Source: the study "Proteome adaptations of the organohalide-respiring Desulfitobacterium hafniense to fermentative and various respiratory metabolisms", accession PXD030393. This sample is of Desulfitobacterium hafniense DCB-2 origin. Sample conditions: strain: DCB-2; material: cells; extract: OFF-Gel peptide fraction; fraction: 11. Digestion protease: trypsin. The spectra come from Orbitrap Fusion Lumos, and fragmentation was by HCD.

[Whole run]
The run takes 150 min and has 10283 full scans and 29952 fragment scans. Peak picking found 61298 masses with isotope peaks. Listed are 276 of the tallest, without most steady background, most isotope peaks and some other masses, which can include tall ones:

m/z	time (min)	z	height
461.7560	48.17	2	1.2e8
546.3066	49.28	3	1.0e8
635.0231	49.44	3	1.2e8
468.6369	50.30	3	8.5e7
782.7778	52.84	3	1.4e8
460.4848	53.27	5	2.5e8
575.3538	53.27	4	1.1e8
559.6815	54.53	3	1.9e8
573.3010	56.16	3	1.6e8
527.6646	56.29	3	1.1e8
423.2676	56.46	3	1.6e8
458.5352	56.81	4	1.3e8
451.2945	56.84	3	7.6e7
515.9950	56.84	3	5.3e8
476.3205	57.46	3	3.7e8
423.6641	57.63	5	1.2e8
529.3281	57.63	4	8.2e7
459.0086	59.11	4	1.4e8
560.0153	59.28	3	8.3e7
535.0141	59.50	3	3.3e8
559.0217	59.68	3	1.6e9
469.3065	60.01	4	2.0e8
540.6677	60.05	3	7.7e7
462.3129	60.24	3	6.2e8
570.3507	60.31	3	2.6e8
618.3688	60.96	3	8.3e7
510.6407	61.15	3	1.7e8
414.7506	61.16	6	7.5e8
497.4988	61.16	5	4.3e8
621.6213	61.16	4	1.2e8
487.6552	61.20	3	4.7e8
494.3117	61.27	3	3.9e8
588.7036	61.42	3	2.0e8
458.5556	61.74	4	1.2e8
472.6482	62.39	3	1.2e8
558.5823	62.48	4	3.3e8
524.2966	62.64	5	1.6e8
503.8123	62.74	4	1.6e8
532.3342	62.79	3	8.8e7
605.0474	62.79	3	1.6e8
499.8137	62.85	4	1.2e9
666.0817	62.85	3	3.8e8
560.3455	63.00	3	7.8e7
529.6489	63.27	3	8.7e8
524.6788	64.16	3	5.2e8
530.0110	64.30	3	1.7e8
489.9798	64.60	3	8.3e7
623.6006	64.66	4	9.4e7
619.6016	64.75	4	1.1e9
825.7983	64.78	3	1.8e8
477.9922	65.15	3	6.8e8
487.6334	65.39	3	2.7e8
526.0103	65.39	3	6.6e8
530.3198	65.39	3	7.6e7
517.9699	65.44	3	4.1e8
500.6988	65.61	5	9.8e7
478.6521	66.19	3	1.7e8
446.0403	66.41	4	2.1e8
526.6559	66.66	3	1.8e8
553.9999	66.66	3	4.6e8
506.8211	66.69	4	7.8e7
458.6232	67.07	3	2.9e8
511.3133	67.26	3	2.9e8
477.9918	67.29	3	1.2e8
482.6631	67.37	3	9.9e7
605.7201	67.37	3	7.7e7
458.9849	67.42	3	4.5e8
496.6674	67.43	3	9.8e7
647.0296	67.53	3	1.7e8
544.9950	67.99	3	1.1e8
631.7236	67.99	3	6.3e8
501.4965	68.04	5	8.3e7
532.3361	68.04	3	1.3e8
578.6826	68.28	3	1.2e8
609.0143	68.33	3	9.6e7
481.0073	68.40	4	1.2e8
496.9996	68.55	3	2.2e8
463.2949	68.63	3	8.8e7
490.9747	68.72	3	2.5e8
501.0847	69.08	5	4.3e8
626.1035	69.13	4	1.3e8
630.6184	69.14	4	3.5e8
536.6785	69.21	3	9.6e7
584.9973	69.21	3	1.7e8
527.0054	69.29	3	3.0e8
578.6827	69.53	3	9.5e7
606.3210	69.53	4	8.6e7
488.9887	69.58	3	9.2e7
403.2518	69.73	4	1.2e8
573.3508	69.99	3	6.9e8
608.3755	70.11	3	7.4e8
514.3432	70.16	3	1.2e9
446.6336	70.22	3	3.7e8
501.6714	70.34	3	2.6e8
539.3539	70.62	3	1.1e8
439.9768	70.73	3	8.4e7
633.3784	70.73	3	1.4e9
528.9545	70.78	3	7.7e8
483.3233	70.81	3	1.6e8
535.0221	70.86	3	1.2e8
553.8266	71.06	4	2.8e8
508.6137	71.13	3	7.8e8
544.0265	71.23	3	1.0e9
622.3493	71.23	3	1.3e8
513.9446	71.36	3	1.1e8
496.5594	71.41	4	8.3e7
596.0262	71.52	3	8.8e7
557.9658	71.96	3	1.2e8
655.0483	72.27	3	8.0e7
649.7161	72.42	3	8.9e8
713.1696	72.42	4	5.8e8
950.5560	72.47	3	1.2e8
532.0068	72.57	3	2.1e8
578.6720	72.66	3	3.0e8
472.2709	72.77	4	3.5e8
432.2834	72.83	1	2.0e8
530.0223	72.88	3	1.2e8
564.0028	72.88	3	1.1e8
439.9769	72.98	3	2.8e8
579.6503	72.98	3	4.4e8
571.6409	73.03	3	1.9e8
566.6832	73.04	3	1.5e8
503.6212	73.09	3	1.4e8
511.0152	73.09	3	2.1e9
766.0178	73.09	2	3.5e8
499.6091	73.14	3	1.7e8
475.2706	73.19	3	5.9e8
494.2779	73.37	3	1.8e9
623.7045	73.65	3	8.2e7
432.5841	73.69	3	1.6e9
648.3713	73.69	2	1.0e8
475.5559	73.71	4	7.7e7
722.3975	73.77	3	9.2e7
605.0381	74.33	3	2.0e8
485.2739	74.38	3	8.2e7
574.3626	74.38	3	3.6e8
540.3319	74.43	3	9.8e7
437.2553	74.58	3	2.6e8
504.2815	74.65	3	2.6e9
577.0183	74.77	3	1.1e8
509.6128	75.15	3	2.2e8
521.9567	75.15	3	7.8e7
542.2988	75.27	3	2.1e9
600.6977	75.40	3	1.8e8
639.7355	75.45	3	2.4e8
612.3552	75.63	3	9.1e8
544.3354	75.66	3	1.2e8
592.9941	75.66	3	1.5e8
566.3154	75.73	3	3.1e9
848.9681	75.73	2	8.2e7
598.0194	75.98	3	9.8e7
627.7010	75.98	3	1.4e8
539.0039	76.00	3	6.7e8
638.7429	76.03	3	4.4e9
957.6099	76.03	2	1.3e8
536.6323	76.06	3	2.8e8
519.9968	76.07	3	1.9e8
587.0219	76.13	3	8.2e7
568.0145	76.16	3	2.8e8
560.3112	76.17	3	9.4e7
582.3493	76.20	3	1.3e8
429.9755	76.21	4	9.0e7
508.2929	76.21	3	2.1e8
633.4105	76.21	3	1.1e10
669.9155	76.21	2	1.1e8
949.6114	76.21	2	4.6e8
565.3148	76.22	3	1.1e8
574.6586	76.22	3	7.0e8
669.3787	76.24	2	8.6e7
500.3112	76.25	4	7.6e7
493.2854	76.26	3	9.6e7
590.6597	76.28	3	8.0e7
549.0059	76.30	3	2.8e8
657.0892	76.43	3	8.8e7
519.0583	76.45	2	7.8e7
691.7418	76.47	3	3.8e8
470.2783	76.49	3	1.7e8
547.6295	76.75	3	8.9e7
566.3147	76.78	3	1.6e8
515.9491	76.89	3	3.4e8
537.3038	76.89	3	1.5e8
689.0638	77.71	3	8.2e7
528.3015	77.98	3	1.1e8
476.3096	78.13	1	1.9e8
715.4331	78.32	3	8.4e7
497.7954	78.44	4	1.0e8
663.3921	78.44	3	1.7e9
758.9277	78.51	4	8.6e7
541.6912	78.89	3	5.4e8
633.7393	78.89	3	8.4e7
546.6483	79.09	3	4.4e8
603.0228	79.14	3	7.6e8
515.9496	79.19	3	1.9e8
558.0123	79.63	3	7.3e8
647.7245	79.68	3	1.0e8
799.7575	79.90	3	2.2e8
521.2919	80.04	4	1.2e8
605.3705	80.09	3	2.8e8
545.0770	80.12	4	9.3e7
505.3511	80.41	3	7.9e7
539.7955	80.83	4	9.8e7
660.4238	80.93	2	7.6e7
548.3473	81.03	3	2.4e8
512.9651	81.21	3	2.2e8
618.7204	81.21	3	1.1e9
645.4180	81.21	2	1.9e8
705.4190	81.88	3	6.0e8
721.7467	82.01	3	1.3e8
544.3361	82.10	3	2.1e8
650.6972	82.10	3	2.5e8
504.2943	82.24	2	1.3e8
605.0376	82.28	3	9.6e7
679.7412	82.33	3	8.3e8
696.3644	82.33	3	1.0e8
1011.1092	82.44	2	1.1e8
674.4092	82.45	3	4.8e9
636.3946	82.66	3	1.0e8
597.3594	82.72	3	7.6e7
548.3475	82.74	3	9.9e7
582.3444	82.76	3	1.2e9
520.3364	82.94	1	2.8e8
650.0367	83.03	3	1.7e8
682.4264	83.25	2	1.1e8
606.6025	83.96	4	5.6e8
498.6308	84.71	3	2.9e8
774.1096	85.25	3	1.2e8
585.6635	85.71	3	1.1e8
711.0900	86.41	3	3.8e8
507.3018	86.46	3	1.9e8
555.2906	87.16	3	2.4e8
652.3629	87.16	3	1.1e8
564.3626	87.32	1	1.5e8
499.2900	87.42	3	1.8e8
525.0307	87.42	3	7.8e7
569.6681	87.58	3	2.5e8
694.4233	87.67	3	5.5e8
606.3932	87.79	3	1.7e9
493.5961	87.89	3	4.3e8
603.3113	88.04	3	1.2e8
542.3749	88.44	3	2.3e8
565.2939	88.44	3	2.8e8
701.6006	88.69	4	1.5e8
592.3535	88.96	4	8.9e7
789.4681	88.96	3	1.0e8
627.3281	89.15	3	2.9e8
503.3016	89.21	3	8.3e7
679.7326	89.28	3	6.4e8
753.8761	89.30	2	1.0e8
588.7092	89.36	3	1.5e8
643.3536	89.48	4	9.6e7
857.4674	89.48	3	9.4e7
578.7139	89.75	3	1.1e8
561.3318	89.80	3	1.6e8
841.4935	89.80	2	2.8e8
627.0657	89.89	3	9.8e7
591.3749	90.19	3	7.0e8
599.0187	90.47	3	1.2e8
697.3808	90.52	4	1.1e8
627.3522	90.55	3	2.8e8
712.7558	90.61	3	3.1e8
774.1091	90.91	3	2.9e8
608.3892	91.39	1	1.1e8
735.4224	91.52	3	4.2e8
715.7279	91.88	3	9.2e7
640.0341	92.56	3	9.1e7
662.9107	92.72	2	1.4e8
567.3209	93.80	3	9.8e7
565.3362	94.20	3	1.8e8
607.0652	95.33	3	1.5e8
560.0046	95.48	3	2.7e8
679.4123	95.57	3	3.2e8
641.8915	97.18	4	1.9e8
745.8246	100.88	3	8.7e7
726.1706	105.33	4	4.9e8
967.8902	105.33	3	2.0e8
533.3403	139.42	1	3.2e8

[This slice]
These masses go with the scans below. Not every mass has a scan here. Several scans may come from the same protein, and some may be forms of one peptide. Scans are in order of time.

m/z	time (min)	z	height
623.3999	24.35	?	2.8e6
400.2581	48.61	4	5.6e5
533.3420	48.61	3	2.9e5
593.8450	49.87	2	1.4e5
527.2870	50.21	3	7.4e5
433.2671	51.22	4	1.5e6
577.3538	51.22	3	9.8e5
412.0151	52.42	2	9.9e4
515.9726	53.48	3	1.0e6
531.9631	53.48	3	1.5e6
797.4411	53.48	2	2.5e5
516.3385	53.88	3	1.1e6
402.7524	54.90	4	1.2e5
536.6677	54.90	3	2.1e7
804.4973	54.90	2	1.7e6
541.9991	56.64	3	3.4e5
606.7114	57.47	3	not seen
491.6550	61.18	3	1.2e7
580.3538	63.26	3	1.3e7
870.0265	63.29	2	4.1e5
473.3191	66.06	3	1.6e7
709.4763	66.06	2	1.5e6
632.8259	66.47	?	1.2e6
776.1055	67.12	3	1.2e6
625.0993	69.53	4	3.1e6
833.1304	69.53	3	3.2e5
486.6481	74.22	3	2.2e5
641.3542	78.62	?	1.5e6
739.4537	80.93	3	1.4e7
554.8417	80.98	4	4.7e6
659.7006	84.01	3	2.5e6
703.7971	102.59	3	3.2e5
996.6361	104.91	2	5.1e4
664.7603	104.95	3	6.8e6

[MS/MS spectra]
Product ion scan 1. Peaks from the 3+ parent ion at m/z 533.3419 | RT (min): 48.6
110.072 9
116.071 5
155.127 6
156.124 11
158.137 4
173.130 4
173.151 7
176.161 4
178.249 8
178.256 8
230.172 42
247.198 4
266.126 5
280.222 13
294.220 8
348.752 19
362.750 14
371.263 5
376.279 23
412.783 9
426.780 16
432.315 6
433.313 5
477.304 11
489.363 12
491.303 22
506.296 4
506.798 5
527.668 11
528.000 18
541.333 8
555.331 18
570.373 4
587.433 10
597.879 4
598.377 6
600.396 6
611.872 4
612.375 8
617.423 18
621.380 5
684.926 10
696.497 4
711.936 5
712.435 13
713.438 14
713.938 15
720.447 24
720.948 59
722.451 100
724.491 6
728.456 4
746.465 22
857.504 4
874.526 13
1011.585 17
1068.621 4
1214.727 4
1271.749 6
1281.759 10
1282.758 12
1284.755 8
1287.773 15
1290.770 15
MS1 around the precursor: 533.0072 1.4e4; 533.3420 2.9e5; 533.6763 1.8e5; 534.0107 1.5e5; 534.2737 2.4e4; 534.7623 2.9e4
Suggested sequence: [TMT6plex]-K[TMT6plex]HQEQLK[TMT6plex]
Match confidence: confident
Protein: Ferredoxin (Dhaf_4221, B8FUF8)
Peak annotations: imm H 110.072, tag ion 230.172, b1²⁺ 294.220, b2²⁺ 362.750, y1 376.279, b3²⁺ 426.780, y2 489.363, b4²⁺ 491.303, y6²⁺ 506.296, y6²⁺ 13C 506.798, prec-NH3³⁺ 527.668, prec-NH3³⁺ 13C 528.000, b5²⁺ 555.331, b1 587.433, y3-NH3 600.396, b6²⁺ 611.872, y3 617.423, a2 696.497, b2 724.491, y4-H2O 728.456, y4 746.465, y5-NH3 857.504, y5 874.526, y6 1011.585

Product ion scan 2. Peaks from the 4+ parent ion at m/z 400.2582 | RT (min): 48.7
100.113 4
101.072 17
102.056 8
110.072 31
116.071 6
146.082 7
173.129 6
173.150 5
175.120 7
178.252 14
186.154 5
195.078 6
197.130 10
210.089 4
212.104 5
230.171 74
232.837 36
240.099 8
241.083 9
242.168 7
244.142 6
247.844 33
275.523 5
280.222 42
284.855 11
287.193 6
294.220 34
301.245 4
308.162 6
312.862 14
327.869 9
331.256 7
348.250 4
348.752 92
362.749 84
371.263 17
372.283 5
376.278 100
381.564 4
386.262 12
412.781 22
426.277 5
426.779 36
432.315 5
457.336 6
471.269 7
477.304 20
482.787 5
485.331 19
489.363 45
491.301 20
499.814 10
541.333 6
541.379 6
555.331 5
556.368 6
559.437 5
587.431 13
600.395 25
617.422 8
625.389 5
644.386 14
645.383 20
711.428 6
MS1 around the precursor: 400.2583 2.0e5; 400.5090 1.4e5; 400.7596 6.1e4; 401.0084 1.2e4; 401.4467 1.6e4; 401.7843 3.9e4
Same neutral mass as scan 1, in a different charge state and at about the same time. Shared peaks include that scan's b1²⁺, b2²⁺, b3²⁺, b4²⁺, b5²⁺, y1, y2 and y3.
Suggested sequence: [TMT6plex]-K[TMT6plex]HQEQLK[TMT6plex]
Match confidence: confident
Protein: Ferredoxin (Dhaf_4221, B8FUF8)
Peak annotations: imm Q 101.072, imm E 102.056, imm H 110.072, tag ion 230.171, b2³⁺ 242.168, b3³⁺ 284.855, b1²⁺ 294.220, b4³⁺ 327.869, b2²⁺ 362.749, y1 376.278, b3²⁺ 426.779, b4-NH3²⁺ 482.787, y2 489.363, b4²⁺ 491.301, b5²⁺ 555.331, a1 559.437, b1 587.431, y3-NH3 600.395, y3 617.422

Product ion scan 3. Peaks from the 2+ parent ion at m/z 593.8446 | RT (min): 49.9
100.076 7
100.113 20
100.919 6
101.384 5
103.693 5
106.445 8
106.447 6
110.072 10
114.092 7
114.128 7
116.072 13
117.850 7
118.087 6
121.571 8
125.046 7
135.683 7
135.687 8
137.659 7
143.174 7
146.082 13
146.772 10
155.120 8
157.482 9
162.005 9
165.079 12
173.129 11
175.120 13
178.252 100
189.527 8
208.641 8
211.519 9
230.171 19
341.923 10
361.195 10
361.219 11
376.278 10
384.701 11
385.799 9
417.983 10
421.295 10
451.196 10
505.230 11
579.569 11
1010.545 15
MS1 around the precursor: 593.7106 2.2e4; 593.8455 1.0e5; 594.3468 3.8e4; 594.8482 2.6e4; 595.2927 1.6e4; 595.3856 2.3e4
Suggested sequence: not identified

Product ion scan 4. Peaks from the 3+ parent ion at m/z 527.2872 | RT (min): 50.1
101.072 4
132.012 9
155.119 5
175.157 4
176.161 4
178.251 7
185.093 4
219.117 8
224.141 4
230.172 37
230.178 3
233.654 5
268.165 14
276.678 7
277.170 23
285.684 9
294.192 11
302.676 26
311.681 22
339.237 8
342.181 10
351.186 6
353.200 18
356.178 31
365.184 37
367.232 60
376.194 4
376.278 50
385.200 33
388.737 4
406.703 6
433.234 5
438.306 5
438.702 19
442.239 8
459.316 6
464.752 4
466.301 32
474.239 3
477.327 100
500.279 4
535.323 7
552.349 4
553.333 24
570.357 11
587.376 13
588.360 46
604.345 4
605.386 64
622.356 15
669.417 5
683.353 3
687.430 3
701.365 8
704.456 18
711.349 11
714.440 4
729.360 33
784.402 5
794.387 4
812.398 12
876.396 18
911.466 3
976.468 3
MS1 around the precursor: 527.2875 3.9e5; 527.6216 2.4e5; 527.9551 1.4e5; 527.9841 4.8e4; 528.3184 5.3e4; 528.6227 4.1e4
Suggested sequence: none found

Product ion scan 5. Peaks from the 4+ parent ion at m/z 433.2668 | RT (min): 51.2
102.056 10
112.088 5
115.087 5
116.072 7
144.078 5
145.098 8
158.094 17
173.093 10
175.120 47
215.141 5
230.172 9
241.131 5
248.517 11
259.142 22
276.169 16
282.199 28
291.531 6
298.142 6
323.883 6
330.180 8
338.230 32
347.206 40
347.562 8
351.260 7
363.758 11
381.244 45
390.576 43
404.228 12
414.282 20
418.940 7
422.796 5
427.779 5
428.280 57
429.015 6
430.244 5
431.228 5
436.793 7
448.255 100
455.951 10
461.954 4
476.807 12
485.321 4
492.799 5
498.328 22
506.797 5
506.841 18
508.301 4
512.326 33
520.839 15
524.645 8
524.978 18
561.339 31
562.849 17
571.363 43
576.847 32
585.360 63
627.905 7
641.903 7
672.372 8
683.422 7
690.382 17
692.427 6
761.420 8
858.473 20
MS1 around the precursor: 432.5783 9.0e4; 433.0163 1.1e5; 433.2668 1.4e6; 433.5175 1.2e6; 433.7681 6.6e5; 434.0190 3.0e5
Suggested sequence: [TMT6plex]-K[TMT6plex]REPAEITATR
Match confidence: confident
Protein: DUF3786 domain-containing protein (Dhaf_1269, B8G1B1)
Peak annotations: imm E 102.056, imm R-NH3 112.088, int TA-CO 145.098, y1-NH3 158.094, int TA 173.093, y1 175.120, int IT 215.141, tag ion 230.172, b2³⁺ 248.517, y2-NH3 259.142, y2 276.169, b3³⁺ 291.531, int EPA 298.142, b4³⁺ 323.883, y3-NH3 330.180, y3 347.206, b5³⁺ 347.562, b2-NH3²⁺ 363.758, b6³⁺ 390.576, b3-NH3²⁺ 428.280, y4-H2O 430.244, y4-NH3 431.228, b3²⁺ 436.793, y4 448.255, b8³⁺ 461.954, b4-NH3²⁺ 476.807, b4²⁺ 485.321, b5-NH3²⁺ 512.326, b5²⁺ 520.839, y5 561.339, b6-NH3²⁺ 576.847, b6²⁺ 585.360, b7²⁺ 641.903, y6-H2O 672.372, b8-H2O²⁺ 683.422, y6 690.382, b8²⁺ 692.427, y7 761.420, y8 858.473

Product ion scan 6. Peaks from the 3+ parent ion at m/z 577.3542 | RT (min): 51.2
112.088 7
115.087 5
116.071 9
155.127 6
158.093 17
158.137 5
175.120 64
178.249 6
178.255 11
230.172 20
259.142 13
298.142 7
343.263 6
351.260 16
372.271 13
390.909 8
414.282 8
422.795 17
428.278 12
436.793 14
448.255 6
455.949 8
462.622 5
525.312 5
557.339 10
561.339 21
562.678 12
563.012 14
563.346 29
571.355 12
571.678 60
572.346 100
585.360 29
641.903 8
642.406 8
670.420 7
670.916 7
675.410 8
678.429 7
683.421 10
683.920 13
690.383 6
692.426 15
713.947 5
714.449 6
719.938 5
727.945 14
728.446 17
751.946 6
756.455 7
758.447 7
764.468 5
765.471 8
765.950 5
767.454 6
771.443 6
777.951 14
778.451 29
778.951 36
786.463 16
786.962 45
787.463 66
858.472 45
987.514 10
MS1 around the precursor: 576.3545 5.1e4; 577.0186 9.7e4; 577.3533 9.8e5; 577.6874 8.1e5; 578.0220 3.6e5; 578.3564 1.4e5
The same neutral mass as scan 5, in a different charge state and at about the same time. Shared peaks include that scan's b6²⁺, b7²⁺, b8²⁺, y1, y4, y5, y6 and y8.
Suggested sequence: [TMT6plex]-K[TMT6plex]REPAEITATR
Match confidence: confident
Protein: DUF3786 domain-containing protein (Dhaf_1269, B8G1B1)
Peak annotations: imm R-NH3 112.088, y1-NH3 158.093, y1 175.120, tag ion 230.172, y2-NH3 259.142, int EPA 298.142, b2²⁺ 372.271, b3-NH3²⁺ 428.278, b3²⁺ 436.793, y4 448.255, y5 561.339, prec-H2O³⁺ 571.355, prec-NH3³⁺ 571.678, b6²⁺ 585.360, b7²⁺ 641.903, b7²⁺ 13C 642.406, b8-H2O²⁺ 683.421, b8-H2O²⁺ 13C 683.920, y6 690.383, b8²⁺ 692.426, b9²⁺ 727.945, b9²⁺ 13C 728.446, y8 858.472, y9 987.514

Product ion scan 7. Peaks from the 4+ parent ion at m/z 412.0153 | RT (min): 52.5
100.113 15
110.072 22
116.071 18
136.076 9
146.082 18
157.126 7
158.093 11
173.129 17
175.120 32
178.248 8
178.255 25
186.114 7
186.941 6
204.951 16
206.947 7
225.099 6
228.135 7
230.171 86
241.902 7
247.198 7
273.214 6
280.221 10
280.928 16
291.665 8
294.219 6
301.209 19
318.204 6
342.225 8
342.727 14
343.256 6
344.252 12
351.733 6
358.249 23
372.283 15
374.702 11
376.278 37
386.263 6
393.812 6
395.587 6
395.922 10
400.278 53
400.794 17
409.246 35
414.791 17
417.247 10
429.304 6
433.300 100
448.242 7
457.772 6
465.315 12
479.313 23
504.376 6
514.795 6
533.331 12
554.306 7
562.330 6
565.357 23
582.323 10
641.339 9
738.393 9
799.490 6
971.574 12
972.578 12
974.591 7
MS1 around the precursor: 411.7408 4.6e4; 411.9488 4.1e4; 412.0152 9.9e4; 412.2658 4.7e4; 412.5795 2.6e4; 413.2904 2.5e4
Suggested sequence: no reliable match

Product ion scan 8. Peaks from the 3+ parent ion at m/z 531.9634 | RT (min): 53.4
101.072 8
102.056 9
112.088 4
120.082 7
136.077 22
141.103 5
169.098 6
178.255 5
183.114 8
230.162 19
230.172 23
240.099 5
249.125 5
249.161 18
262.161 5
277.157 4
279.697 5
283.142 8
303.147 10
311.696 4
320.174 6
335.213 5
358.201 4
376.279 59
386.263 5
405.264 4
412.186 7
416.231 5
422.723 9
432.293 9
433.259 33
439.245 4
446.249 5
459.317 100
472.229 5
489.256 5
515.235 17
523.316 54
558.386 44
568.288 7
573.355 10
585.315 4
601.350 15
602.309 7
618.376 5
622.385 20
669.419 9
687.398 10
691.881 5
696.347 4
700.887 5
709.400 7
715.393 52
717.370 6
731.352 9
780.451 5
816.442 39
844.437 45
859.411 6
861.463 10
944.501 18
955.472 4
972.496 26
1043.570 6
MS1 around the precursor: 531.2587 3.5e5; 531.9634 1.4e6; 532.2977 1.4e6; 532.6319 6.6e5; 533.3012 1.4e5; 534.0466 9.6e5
Suggested sequence: LYRPANEQVM[Oxidation]K[TMT6plex]
Match confidence: confident
Protein: Large ribosomal subunit protein bL20 (rplT, B8FZK2)
Peak annotations: imm Q 101.072, imm E 102.056, imm R-NH3 112.088, imm Y 136.077, int PA-CO 141.103, int PA 169.098, y2-CH4SO²⁺ 230.162, tag ion 230.172, a2 249.161, y2²⁺ 262.161, b2 277.157, y3-CH4SO²⁺ 279.697, int PAN 283.142, y3²⁺ 311.696, int YR 320.174, b6²⁺ 358.201, y1 376.279, a3 405.264, int PANE 412.186, b3-NH3 416.231, b7²⁺ 422.723, b3 433.259, int RPAN 439.245, y2-CH4SO 459.317, y2 523.316, y3-CH4SO 558.386, a5 573.355, b5 601.350, y3 622.385, a6 687.398, b6 715.393, a7 816.442, b7 844.437, a8 944.501, b8-NH3 955.472, b8 972.496

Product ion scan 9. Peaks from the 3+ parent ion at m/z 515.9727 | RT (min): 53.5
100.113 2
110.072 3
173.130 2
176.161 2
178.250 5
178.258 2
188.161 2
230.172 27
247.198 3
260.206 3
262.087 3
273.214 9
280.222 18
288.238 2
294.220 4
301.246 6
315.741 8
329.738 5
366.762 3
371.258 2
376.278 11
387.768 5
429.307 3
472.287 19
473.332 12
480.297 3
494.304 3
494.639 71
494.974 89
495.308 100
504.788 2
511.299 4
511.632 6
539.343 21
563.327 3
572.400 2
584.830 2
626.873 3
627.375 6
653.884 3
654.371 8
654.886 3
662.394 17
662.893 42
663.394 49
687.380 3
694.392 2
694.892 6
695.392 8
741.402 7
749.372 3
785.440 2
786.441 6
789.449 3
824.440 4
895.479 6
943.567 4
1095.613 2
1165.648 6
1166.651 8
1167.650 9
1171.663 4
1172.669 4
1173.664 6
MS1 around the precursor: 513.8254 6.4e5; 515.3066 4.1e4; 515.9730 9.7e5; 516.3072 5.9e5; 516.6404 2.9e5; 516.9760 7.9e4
Suggested sequence: [TMT6plex]-K[TMT6plex]AM[Oxidation]SDYK[TMT6plex]
Match confidence: fairly confident
Protein: Bacterioferritin (Dhaf_0056, B8FY20)
Peak annotations: tag ion 230.172, b1²⁺ 294.220, b2²⁺ 329.738, y1 376.278, prec-CH4SO³⁺ 494.639, prec-CH4SO³⁺ 13C 494.974, prec-CH4SO³⁺ 13C2 495.308, y2 539.343, y3 654.371, y4 741.402, y5-CH4SO 824.440, y6-CH4SO 895.479, b5-CH4SO 943.567

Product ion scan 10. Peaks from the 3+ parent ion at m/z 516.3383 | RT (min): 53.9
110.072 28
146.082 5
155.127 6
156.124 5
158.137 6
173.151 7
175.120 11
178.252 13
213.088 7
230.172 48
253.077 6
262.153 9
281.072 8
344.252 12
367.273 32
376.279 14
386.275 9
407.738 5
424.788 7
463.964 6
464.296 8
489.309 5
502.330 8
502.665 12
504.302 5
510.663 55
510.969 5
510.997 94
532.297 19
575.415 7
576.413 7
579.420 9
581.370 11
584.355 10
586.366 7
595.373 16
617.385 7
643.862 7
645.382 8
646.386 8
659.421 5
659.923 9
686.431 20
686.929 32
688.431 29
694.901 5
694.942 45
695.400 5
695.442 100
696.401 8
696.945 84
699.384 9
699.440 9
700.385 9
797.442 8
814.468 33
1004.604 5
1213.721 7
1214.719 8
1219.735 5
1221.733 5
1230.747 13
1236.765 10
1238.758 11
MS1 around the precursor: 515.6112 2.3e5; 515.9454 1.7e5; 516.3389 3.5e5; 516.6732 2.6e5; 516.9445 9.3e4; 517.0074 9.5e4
Suggested sequence: [TMT6plex]-RALEDK[TMT6plex]K[TMT6plex]
Match confidence: fairly confident
Protein: Phage shock protein A, PspA (Dhaf_3317, B8G2I5)
Peak annotations: tag ion 230.172, y2²⁺ 367.273, y1 376.279, b1 386.275, b5²⁺ 407.738, y3²⁺ 424.788, y4²⁺ 489.309, prec-NH3³⁺ 510.663, prec-NH3³⁺ 13C 510.997, y6²⁺ 581.370, b6²⁺ 586.366, b4 699.440, b5-NH3 797.442, b5 814.468

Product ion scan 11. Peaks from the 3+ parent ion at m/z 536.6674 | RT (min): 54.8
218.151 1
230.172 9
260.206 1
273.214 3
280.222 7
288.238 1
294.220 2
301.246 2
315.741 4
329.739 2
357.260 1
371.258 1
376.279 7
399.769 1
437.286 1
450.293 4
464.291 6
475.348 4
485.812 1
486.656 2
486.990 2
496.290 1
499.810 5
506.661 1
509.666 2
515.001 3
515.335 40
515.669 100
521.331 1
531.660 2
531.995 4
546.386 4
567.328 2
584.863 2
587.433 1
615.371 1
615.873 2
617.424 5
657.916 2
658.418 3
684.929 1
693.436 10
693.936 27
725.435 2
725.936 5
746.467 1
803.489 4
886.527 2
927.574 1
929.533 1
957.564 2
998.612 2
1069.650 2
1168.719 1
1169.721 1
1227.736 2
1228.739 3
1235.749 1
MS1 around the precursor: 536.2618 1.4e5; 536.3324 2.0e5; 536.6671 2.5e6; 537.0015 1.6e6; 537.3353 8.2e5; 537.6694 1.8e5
Suggested sequence: [TMT6plex]-K[TMT6plex]AM[Oxidation]GEAAVK[TMT6plex]
Match confidence: fairly confident
Protein: Biotin carboxylase (Dhaf_3507, B8FQ64)
Peak annotations: tag ion 230.172, b1²⁺ 294.220, b2²⁺ 329.739, y1 376.279, y2 475.348, b5²⁺ 496.290, prec-CH4SO³⁺ 515.335, y3 546.386, b7²⁺ 567.328, b1 587.433, y4 617.424, y5 746.467, y6 803.489, y7-CH4SO 886.527, b5-CH4SO 927.574, y8-CH4SO 957.564, b6-CH4SO 998.612, b7-CH4SO 1069.650, b8-CH4SO 1168.719, b8-CH4SO 13C 1169.721

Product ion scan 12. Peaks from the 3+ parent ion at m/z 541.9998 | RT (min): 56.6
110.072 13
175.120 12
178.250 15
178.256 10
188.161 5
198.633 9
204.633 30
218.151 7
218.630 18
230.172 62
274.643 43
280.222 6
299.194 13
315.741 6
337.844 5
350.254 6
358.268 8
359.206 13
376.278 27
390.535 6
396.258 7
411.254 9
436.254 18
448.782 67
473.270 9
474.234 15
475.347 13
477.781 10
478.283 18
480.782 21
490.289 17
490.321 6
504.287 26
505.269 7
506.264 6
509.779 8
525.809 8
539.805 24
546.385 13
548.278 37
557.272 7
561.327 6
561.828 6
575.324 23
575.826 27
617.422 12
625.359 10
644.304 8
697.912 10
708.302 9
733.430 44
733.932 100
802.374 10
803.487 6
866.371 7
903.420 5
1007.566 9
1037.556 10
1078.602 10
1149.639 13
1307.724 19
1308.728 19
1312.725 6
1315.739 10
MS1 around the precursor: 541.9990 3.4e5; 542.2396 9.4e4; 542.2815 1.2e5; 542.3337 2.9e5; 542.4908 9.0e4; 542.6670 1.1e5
Against scan 11, the neutral mass is about 16.00 Da heavier. Shared peaks include scan 11's y1, y2, y3, y4 and y6. Moved by the same mass, divided by the ion's charge: that scan's b5²⁺ to 504.287, b7²⁺ to 575.324.
Suggested sequence: [TMT6plex]-K[TMT6plex]AM[Dioxidation]GEAAVK[TMT6plex]
Match confidence: fairly confident
Protein: Biotin carboxylase (Dhaf_3507, B8FQ64)
Peak annotations: tag ion 230.172, y1-H2O 358.268, y1 376.278, b3²⁺ 411.254, y2 475.347, b5²⁺ 504.287, b6²⁺ 539.805, y3 546.385, b7²⁺ 575.324, b7²⁺ 13C 575.826, y4 617.422, y6 803.487, b5 1007.566, y8 1037.556, b6 1078.602, b7 1149.639

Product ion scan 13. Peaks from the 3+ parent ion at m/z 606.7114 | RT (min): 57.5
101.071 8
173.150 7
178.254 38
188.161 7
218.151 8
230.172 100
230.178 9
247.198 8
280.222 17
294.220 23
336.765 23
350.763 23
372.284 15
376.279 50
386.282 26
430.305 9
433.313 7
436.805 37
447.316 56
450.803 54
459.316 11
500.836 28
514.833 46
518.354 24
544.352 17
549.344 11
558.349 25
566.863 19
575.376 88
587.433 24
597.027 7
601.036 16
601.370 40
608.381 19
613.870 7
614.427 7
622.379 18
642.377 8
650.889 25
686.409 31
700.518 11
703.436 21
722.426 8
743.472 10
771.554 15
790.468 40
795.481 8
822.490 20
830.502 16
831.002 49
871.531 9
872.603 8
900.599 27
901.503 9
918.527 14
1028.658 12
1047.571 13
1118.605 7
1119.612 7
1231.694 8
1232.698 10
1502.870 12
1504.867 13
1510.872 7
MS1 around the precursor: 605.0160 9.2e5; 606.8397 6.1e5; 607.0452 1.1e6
Suggested sequence: [TMT6plex]-K[TMT6plex]LAEQSQGAAK[TMT6plex]
Match confidence: confident
Protein: Methyl-accepting chemotaxis sensory transducer with Cache sensor (Dhaf_0078, B8FY42)
Peak annotations: imm Q 101.071, tag ion 230.172, b1²⁺ 294.220, b2²⁺ 350.763, y1 376.279, b3²⁺ 386.282, y2 447.316, b4²⁺ 450.803, b5²⁺ 514.833, y3 518.354, b6-H2O²⁺ 549.344, b6²⁺ 558.349, y4 575.376, b1 587.433, prec-NH3³⁺ 601.036, b7-NH3²⁺ 613.870, b7²⁺ 622.379, b8-NH3²⁺ 642.377, b8²⁺ 650.889, b9²⁺ 686.409, b2 700.518, y5 703.436, b3 771.554, y6 790.468, a4 872.603, b4 900.599, y7-NH3 901.503, y7 918.527, b5 1028.658, y8 1047.571, y9 1118.605, y9 13C 1119.612, y10 1231.694, y10 13C 1232.698

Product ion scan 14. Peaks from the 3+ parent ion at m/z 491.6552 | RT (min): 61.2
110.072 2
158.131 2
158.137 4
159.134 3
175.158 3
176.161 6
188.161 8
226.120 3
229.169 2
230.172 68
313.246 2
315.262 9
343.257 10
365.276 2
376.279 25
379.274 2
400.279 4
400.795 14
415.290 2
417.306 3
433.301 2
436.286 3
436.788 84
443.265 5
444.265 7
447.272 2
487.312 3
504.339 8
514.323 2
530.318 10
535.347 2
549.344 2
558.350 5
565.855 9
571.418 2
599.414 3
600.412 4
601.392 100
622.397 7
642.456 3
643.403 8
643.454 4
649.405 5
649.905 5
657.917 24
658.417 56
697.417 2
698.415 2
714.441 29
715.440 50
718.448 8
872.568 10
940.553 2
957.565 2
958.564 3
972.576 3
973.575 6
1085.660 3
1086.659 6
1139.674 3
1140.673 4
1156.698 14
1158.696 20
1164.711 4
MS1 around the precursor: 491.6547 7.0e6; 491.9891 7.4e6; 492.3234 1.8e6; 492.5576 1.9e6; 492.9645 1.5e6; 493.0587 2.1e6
Suggested sequence: [TMT6plex]-LGK[TMT6plex]DPQK[TMT6plex]
Match confidence: confident
Protein: Phosphoribosylformylglycinamidine synthase (Dhaf_1471, B8FNZ8)
Peak annotations: tag ion 230.172, a1 315.262, b1 343.257, y1 376.279, b3²⁺ 379.274, b2 400.279, b4²⁺ 436.788, y2-NH3 487.312, y2 504.339, int GK[TMT6plex]D 530.318, b6²⁺ 549.344, y6²⁺ 565.855, y3 601.392, y4-H2O 698.415, b4 872.568

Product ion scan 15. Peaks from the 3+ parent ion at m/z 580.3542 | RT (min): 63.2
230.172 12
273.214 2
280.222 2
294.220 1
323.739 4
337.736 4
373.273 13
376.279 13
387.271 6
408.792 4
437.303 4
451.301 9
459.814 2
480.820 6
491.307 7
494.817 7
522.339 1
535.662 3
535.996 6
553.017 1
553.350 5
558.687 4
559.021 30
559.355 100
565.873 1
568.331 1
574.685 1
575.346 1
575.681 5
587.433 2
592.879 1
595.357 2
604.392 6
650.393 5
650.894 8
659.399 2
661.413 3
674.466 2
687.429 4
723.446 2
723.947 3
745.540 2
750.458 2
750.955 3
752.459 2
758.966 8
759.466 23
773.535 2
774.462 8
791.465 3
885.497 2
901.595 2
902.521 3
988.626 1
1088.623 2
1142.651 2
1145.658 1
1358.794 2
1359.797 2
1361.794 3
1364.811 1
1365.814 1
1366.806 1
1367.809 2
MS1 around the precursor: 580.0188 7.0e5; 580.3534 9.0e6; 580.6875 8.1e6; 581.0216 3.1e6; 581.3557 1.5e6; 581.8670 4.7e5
Suggested sequence: [TMT6plex]-K[TMT6plex]SVQSM[Oxidation]LDK[TMT6plex]
Match confidence: confident
Protein: Flagellar M-ring protein (Dhaf_4150, B8FTR6)
Peak annotations: tag ion 230.172, b1²⁺ 294.220, b2²⁺ 337.736, y1 376.279, b3²⁺ 387.271, b4²⁺ 451.301, y2 491.307, b5²⁺ 494.817, prec-CH4SO³⁺ 559.021, b6²⁺ 568.331, prec-NH3³⁺ 574.685, b1 587.433, y3 604.392, b2 674.466, y4-CH4SO 687.429, a3 745.540, b3 773.535, y5-CH4SO 774.462, b4 901.595, y6-CH4SO 902.521, b5 988.626, y8-CH4SO 1088.623

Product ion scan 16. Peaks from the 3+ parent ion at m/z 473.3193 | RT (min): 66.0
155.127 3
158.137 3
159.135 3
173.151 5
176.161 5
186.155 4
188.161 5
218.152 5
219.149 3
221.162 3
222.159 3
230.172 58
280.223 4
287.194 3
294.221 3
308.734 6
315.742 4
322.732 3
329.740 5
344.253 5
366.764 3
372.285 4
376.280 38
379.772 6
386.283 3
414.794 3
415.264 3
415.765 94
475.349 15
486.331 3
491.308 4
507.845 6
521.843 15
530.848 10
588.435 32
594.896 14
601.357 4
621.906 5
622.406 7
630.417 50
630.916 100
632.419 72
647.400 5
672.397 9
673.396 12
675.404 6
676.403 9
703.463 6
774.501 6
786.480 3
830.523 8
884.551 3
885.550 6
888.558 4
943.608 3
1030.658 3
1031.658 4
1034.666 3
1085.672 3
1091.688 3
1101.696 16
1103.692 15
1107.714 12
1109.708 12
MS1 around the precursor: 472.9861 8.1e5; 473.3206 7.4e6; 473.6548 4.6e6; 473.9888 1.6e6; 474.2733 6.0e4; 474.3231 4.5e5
Suggested sequence: [TMT6plex]-GK[TMT6plex]ADLVK[TMT6plex]
Match confidence: fairly confident
Protein: Thioredoxin (Dhaf_3584, B8FQR4)
Peak annotations: tag ion 230.172, b1 287.194, b2²⁺ 322.732, y1 376.280, b4²⁺ 415.765, y2 475.349, b6²⁺ 521.843, y3 588.435, y4 703.463, y5 774.501, b4 830.523, b5 943.608

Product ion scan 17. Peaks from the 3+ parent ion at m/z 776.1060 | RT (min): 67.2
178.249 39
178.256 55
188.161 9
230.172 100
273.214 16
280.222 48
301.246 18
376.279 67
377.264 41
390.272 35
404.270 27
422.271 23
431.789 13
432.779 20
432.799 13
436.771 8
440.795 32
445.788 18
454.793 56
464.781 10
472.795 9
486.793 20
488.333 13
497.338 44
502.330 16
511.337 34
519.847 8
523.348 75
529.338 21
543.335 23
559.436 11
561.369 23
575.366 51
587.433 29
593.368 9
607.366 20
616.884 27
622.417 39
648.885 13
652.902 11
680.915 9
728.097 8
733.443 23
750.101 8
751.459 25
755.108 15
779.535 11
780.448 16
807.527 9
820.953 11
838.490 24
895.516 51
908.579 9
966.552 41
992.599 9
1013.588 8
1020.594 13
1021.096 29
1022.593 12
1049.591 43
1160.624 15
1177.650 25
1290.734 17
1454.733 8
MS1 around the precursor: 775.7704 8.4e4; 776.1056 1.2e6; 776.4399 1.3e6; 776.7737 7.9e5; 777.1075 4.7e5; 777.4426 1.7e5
Suggested sequence: [TMT6plex]-K[TMT6plex]M[Oxidation]HTIQM[Oxidation]AGSEVFK[TMT6plex]
Match confidence: confident
Protein: Beta-ketoacyl-[acyl-carrier-protein] synthase III (fabH, B8FRS6)
Peak annotations: tag ion 230.172, y1 376.279, b4²⁺ 486.793, y2 523.348, b5²⁺ 543.335, a1 559.436, b1 587.433, b6²⁺ 607.366, y3 622.417, y4 751.459, b3-CH4SO 807.527, y5 838.490, y6 895.516, b4-CH4SO 908.579, y7 966.552, y8-CH4SO 1049.591, y9-CH4SO 1177.650, y10-CH4SO 1290.734

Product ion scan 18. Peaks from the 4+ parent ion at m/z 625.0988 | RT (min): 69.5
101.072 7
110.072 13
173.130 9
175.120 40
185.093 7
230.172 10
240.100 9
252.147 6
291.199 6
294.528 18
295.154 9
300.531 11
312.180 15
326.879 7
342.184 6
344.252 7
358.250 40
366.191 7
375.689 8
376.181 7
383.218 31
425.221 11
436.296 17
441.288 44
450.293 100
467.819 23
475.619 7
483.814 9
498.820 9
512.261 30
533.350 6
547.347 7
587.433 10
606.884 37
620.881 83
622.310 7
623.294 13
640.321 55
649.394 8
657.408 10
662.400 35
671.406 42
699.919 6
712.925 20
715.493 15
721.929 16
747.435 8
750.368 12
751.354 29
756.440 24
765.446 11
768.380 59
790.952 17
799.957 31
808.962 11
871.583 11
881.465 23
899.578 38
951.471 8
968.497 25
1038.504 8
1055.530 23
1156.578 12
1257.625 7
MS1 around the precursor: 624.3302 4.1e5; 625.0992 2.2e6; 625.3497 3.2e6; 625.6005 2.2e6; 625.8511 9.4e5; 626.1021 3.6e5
Suggested sequence: [TMT6plex]-K[TMT6plex]QPSPPFTTSSLQQEAHR
Match confidence: confident
Protein: DNA topoisomerase 1 (topA, B8FRH3)
Peak annotations: imm Q 101.072, imm H 110.072, y1 175.120, int PS 185.093, tag ion 230.172, y2-NH3 295.154, y2 312.180, int PPF 342.184, b2²⁺ 358.250, y3-NH3 366.191, y6-H2O²⁺ 375.689, y6-NH3²⁺ 376.181, y3 383.218, b4-H2O²⁺ 441.288, b4²⁺ 450.293, b5²⁺ 498.820, y4 512.261, b6²⁺ 547.347, b1 587.433, b7²⁺ 620.881, y5-H2O 622.310, y5-NH3 623.294, y5 640.321, b8-H2O²⁺ 662.400, b8²⁺ 671.406, b9-H2O²⁺ 712.925, b2 715.493, b9²⁺ 721.929, y6-H2O 750.368, y6-NH3 751.354, b10-H2O²⁺ 756.440, b10²⁺ 765.446, y6 768.380, b11-H2O²⁺ 799.957, b11²⁺ 808.962, a4 871.583, y7 881.465, b4 899.578, y8-NH3 951.471, y8 968.497, y9-NH3 1038.504, y9 1055.530, y10 1156.578, y11 1257.625

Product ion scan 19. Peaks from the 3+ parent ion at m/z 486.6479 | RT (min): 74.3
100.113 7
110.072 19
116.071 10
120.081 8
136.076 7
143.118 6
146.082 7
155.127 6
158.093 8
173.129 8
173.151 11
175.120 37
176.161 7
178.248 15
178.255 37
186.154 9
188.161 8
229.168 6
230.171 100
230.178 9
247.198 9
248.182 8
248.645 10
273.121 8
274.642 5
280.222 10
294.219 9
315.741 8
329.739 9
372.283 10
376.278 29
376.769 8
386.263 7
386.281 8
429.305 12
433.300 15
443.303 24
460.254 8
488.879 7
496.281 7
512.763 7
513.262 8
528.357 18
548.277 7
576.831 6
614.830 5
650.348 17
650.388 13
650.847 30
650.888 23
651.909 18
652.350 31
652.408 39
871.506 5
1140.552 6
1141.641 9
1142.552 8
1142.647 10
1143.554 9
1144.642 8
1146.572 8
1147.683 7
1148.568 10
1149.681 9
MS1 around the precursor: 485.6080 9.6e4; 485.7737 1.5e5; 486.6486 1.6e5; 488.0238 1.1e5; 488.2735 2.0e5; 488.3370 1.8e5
Suggested sequence: [TMT6plex]-K[TMT6plex]ALNIGIDR
Match confidence: confident
Protein: Extracellular solute-binding protein family 5 (Dhaf_1271, B8G1B3)
Peak annotations: y1-NH3 158.093, y1 175.120, tag ion 230.171, y2-NH3 273.121, b1²⁺ 294.219, b2²⁺ 329.739, b3²⁺ 386.281, b4²⁺ 443.303, y4 460.254, b6²⁺ 528.357, y8 871.506

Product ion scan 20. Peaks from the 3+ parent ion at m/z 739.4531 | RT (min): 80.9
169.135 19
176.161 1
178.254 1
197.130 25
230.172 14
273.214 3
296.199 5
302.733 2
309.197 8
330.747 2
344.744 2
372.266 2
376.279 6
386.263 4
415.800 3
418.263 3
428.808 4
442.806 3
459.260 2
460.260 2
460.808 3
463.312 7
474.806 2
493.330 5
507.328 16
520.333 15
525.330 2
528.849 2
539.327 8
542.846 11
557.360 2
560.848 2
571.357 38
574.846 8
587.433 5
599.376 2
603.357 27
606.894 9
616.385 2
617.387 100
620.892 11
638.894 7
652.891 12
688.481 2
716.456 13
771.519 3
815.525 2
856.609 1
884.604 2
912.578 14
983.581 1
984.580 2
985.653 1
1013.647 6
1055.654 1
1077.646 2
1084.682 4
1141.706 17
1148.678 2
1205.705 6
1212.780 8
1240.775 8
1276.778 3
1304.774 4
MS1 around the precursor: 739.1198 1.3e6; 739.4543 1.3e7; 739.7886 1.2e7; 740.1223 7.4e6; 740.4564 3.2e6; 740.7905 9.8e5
Suggested sequence: [TMT6plex]-K[TMT6plex]TM[Oxidation]IEAGVPVVPGSK[TMT6plex]
Match confidence: confident
Protein: Biotin carboxylase (Dhaf_3507, B8FQ64)
Peak annotations: int VP-CO 169.135, int VP 197.130, tag ion 230.172, int VPV 296.199, y4²⁺ 309.197, b2²⁺ 344.744, y1 376.279, b3²⁺ 418.263, y2 463.312, b4²⁺ 474.806, y3 520.333, b5²⁺ 539.327, b6²⁺ 574.846, b1 587.433, y4-H2O 599.376, b7²⁺ 603.357, y4 617.387, b8²⁺ 652.891, b2 688.481, y5 716.456, b3-CH4SO 771.519, y6 815.525, b4-CH4SO 884.604, y7 912.578, b5-CH4SO 1013.647, b5 1077.646, b6-CH4SO 1084.682, b7-CH4SO 1141.706, b6 1148.678, b7 1205.705, b8-CH4SO 1240.775, a8 1276.778, b8 1304.774

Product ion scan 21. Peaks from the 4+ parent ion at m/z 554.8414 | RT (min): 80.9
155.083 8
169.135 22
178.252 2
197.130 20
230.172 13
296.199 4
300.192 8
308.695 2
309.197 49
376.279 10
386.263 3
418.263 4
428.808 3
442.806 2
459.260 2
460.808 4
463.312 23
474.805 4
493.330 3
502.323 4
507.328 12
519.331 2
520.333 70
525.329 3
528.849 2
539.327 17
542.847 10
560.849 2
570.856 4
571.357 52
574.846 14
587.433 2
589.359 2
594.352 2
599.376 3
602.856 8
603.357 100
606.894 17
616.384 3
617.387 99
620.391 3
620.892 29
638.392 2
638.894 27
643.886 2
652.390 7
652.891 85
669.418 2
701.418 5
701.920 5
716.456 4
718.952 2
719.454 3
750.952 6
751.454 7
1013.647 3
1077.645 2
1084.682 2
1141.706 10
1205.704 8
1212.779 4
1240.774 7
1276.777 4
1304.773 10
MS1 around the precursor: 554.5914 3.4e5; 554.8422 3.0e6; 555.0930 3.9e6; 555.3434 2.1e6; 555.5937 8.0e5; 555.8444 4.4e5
Same neutral mass as scan 20, in a different charge state and at about the same time. The peaks in common include scan 20's b8, b8²⁺, y1, y2, y3, y4, y4²⁺ and y5.
Suggested sequence: [TMT6plex]-K[TMT6plex]TM[Oxidation]IEAGVPVVPGSK[TMT6plex]
Match confidence: confident
Protein: Biotin carboxylase (Dhaf_3507, B8FQ64)
Peak annotations: int PG 155.083, int VP-CO 169.135, int VP 197.130, tag ion 230.172, int VPV 296.199, y4-H2O²⁺ 300.192, y4²⁺ 309.197, y1 376.279, b3²⁺ 418.263, y2 463.312, b4²⁺ 474.805, y3-H2O 502.323, y3 520.333, b5²⁺ 539.327, b6²⁺ 574.846, b1 587.433, b7-H2O²⁺ 594.352, y4-H2O 599.376, b7²⁺ 603.357, y4 617.387, b8-H2O²⁺ 643.886, b8²⁺ 652.891, b9²⁺ 701.418, b9²⁺ 13C 701.920, y5 716.456, b10²⁺ 750.952, b10²⁺ 13C 751.454, b5-CH4SO 1013.647, b5 1077.645, b6-CH4SO 1084.682, b7-CH4SO 1141.706, b7 1205.704, b8-CH4SO 1240.774, a8 1276.777, b8 1304.773

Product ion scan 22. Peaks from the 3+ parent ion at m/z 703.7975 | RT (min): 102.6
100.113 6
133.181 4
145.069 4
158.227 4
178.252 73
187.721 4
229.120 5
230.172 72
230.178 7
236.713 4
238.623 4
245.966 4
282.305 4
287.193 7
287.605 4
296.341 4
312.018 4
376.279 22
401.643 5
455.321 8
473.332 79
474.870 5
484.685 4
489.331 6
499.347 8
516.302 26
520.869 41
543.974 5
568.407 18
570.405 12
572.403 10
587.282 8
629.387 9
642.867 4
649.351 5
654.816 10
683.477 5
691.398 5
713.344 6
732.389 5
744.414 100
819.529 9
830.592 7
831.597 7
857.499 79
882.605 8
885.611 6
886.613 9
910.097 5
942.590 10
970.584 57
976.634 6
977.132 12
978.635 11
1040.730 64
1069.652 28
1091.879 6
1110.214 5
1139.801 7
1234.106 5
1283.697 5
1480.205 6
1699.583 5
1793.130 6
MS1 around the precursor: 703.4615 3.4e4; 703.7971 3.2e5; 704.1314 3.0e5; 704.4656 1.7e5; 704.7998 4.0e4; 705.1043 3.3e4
Suggested sequence: [TMT6plex]-GTQLDLLVPIK[TMT6plex]PK[TMT6plex]
Match confidence: confident
Protein: Transcriptional regulator, MerR family (Dhaf_0114, B8FZA0)
Peak annotations: int LD 229.120, tag ion 230.172, b1 287.193, y1 376.279, y2-H2O 455.321, y2 473.332, b3 516.302, y5²⁺ 520.869, int PIK[TMT6plex] 568.407, y6²⁺ 570.405, b4 629.387, b5 744.414, y3 830.592, y3 13C 831.597, b6 857.499, a7 942.590, b7 970.584, y5 1040.730, b8 1069.652, y6 1139.801

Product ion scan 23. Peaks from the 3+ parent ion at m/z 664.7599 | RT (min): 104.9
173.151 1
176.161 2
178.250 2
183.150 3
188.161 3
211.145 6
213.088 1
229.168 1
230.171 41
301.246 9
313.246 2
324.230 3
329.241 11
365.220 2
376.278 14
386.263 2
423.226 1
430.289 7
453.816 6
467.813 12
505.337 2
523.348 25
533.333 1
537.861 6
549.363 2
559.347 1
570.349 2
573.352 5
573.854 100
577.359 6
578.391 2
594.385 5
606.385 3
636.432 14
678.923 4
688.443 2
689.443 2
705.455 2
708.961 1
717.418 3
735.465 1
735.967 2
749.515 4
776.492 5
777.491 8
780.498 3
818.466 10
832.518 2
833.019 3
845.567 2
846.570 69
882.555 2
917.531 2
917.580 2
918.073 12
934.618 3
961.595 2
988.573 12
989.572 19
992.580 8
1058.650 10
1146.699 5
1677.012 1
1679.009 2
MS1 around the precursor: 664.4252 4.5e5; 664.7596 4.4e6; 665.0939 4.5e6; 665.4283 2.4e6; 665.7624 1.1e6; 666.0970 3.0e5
Suggested sequence: [TMT6plex]-VTFK[TMT6plex]PDPLIFK[TMT6plex]
Match confidence: confident
Protein: DNA topoisomerase (ATP-hydrolyzing) (Dhaf_2676, B8FW90)
Peak annotations: int PL-CO 183.150, int PL 211.145, int PD 213.088, tag ion 230.171, a1 301.246, int PLI 324.230, b1 329.241, y1 376.278, int PDPL 423.226, b2 430.289, b4²⁺ 467.813, y2-H2O 505.337, y2 523.348, a3 549.363, b3-H2O 559.347, int K[TMT6plex]PD 570.349, b6²⁺ 573.854, b3 577.359, int TFK[TMT6plex] 606.385, y3 636.432, b8²⁺ 678.923, int FK[TMT6plex]PD 717.418, b9²⁺ 735.465, b9²⁺ 13C 735.967, y4 749.515, y10²⁺ 832.518, y10²⁺ 13C 833.019, y5 846.570, b4 934.618, y6 961.595, y7 1058.650, b6 1146.699

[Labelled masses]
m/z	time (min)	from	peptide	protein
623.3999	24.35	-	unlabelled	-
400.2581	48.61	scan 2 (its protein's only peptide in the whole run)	[TMT6plex]-K[TMT6plex]HQEQLK[TMT6plex]	Ferredoxin (B8FUF8) (rests on one peptide)
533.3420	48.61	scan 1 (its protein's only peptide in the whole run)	[TMT6plex]-K[TMT6plex]HQEQLK[TMT6plex]	Ferredoxin (B8FUF8) (rests on one peptide)
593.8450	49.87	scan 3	unlabelled	-
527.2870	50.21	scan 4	unlabelled	-
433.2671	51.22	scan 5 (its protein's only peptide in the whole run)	[TMT6plex]-K[TMT6plex]REPAEITATR	DUF3786 domain-containing protein (B8G1B1) (rests on one peptide)
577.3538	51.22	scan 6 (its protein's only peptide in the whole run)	[TMT6plex]-K[TMT6plex]REPAEITATR	DUF3786 domain-containing protein (B8G1B1) (rests on one peptide)
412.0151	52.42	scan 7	unlabelled	-
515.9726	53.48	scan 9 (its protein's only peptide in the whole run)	[TMT6plex]-K[TMT6plex]AM[Oxidation]SDYK[TMT6plex]	Bacterioferritin (B8FY20) (rests on one peptide)
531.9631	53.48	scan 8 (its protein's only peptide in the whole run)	LYRPANEQVM[Oxidation]K[TMT6plex]	rplT (rests on one peptide)
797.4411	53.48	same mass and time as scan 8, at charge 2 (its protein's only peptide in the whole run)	LYRPANEQVM[Oxidation]K[TMT6plex]	rplT (rests on one peptide)
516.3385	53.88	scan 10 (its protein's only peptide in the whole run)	[TMT6plex]-RALEDK[TMT6plex]K[TMT6plex]	Phage shock protein A, PspA (B8G2I5) (rests on one peptide)
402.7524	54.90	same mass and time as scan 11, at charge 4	[TMT6plex]-K[TMT6plex]AM[Oxidation]GEAAVK[TMT6plex]	Biotin carboxylase (B8FQ64)
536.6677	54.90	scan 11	[TMT6plex]-K[TMT6plex]AM[Oxidation]GEAAVK[TMT6plex]	Biotin carboxylase (B8FQ64)
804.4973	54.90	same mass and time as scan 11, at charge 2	[TMT6plex]-K[TMT6plex]AM[Oxidation]GEAAVK[TMT6plex]	Biotin carboxylase (B8FQ64)
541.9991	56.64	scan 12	[TMT6plex]-K[TMT6plex]AM[Dioxidation]GEAAVK[TMT6plex]	Biotin carboxylase (B8FQ64)
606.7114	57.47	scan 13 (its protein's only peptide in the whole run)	[TMT6plex]-K[TMT6plex]LAEQSQGAAK[TMT6plex]	Methyl-accepting chemotaxis sensory transducer with Cache sensor (B8FY42) (rests on one peptide)
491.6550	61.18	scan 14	[TMT6plex]-LGK[TMT6plex]DPQK[TMT6plex]	Phosphoribosylformylglycinamidine synthase (B8FNZ8)
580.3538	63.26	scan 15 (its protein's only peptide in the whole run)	[TMT6plex]-K[TMT6plex]SVQSM[Oxidation]LDK[TMT6plex]	Flagellar M-ring protein (B8FTR6) (rests on one peptide)
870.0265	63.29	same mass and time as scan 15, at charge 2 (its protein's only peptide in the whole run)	[TMT6plex]-K[TMT6plex]SVQSM[Oxidation]LDK[TMT6plex]	Flagellar M-ring protein (B8FTR6) (rests on one peptide)
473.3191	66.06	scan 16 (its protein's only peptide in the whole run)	[TMT6plex]-GK[TMT6plex]ADLVK[TMT6plex]	Thioredoxin (B8FQR4) (rests on one peptide)
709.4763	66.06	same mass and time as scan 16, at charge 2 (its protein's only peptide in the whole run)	[TMT6plex]-GK[TMT6plex]ADLVK[TMT6plex]	Thioredoxin (B8FQR4) (rests on one peptide)
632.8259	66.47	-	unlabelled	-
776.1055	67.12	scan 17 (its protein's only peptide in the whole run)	[TMT6plex]-K[TMT6plex]M[Oxidation]HTIQM[Oxidation]AGSEVFK[TMT6plex]	fabH (rests on one peptide)
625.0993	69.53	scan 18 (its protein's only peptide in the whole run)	[TMT6plex]-K[TMT6plex]QPSPPFTTSSLQQEAHR	topA (rests on one peptide)
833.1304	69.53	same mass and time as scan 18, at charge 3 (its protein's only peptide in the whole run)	[TMT6plex]-K[TMT6plex]QPSPPFTTSSLQQEAHR	topA (rests on one peptide)
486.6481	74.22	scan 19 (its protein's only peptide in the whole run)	[TMT6plex]-K[TMT6plex]ALNIGIDR	Extracellular solute-binding protein family 5 (B8G1B3) (rests on one peptide)
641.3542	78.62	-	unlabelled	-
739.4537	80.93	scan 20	[TMT6plex]-K[TMT6plex]TM[Oxidation]IEAGVPVVPGSK[TMT6plex]	Biotin carboxylase (B8FQ64)
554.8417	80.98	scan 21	[TMT6plex]-K[TMT6plex]TM[Oxidation]IEAGVPVVPGSK[TMT6plex]	Biotin carboxylase (B8FQ64)
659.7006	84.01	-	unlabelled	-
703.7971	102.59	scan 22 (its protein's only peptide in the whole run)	[TMT6plex]-GTQLDLLVPIK[TMT6plex]PK[TMT6plex]	Transcriptional regulator, MerR family (B8FZA0) (rests on one peptide)
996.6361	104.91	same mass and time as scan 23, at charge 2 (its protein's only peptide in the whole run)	[TMT6plex]-VTFK[TMT6plex]PDPLIFK[TMT6plex]	DNA topoisomerase (ATP-hydrolyzing) (B8FW90) (rests on one peptide)
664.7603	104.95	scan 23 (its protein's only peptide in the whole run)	[TMT6plex]-VTFK[TMT6plex]PDPLIFK[TMT6plex]	DNA topoisomerase (ATP-hydrolyzing) (B8FW90) (rests on one peptide)

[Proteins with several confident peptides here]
- Scans 11, 12, 20 and 21: 2 peptides of Biotin carboxylase (Dhaf_3507, B8FQ64). These scans cover residues 121-135 and 253-261 of its 448 residues.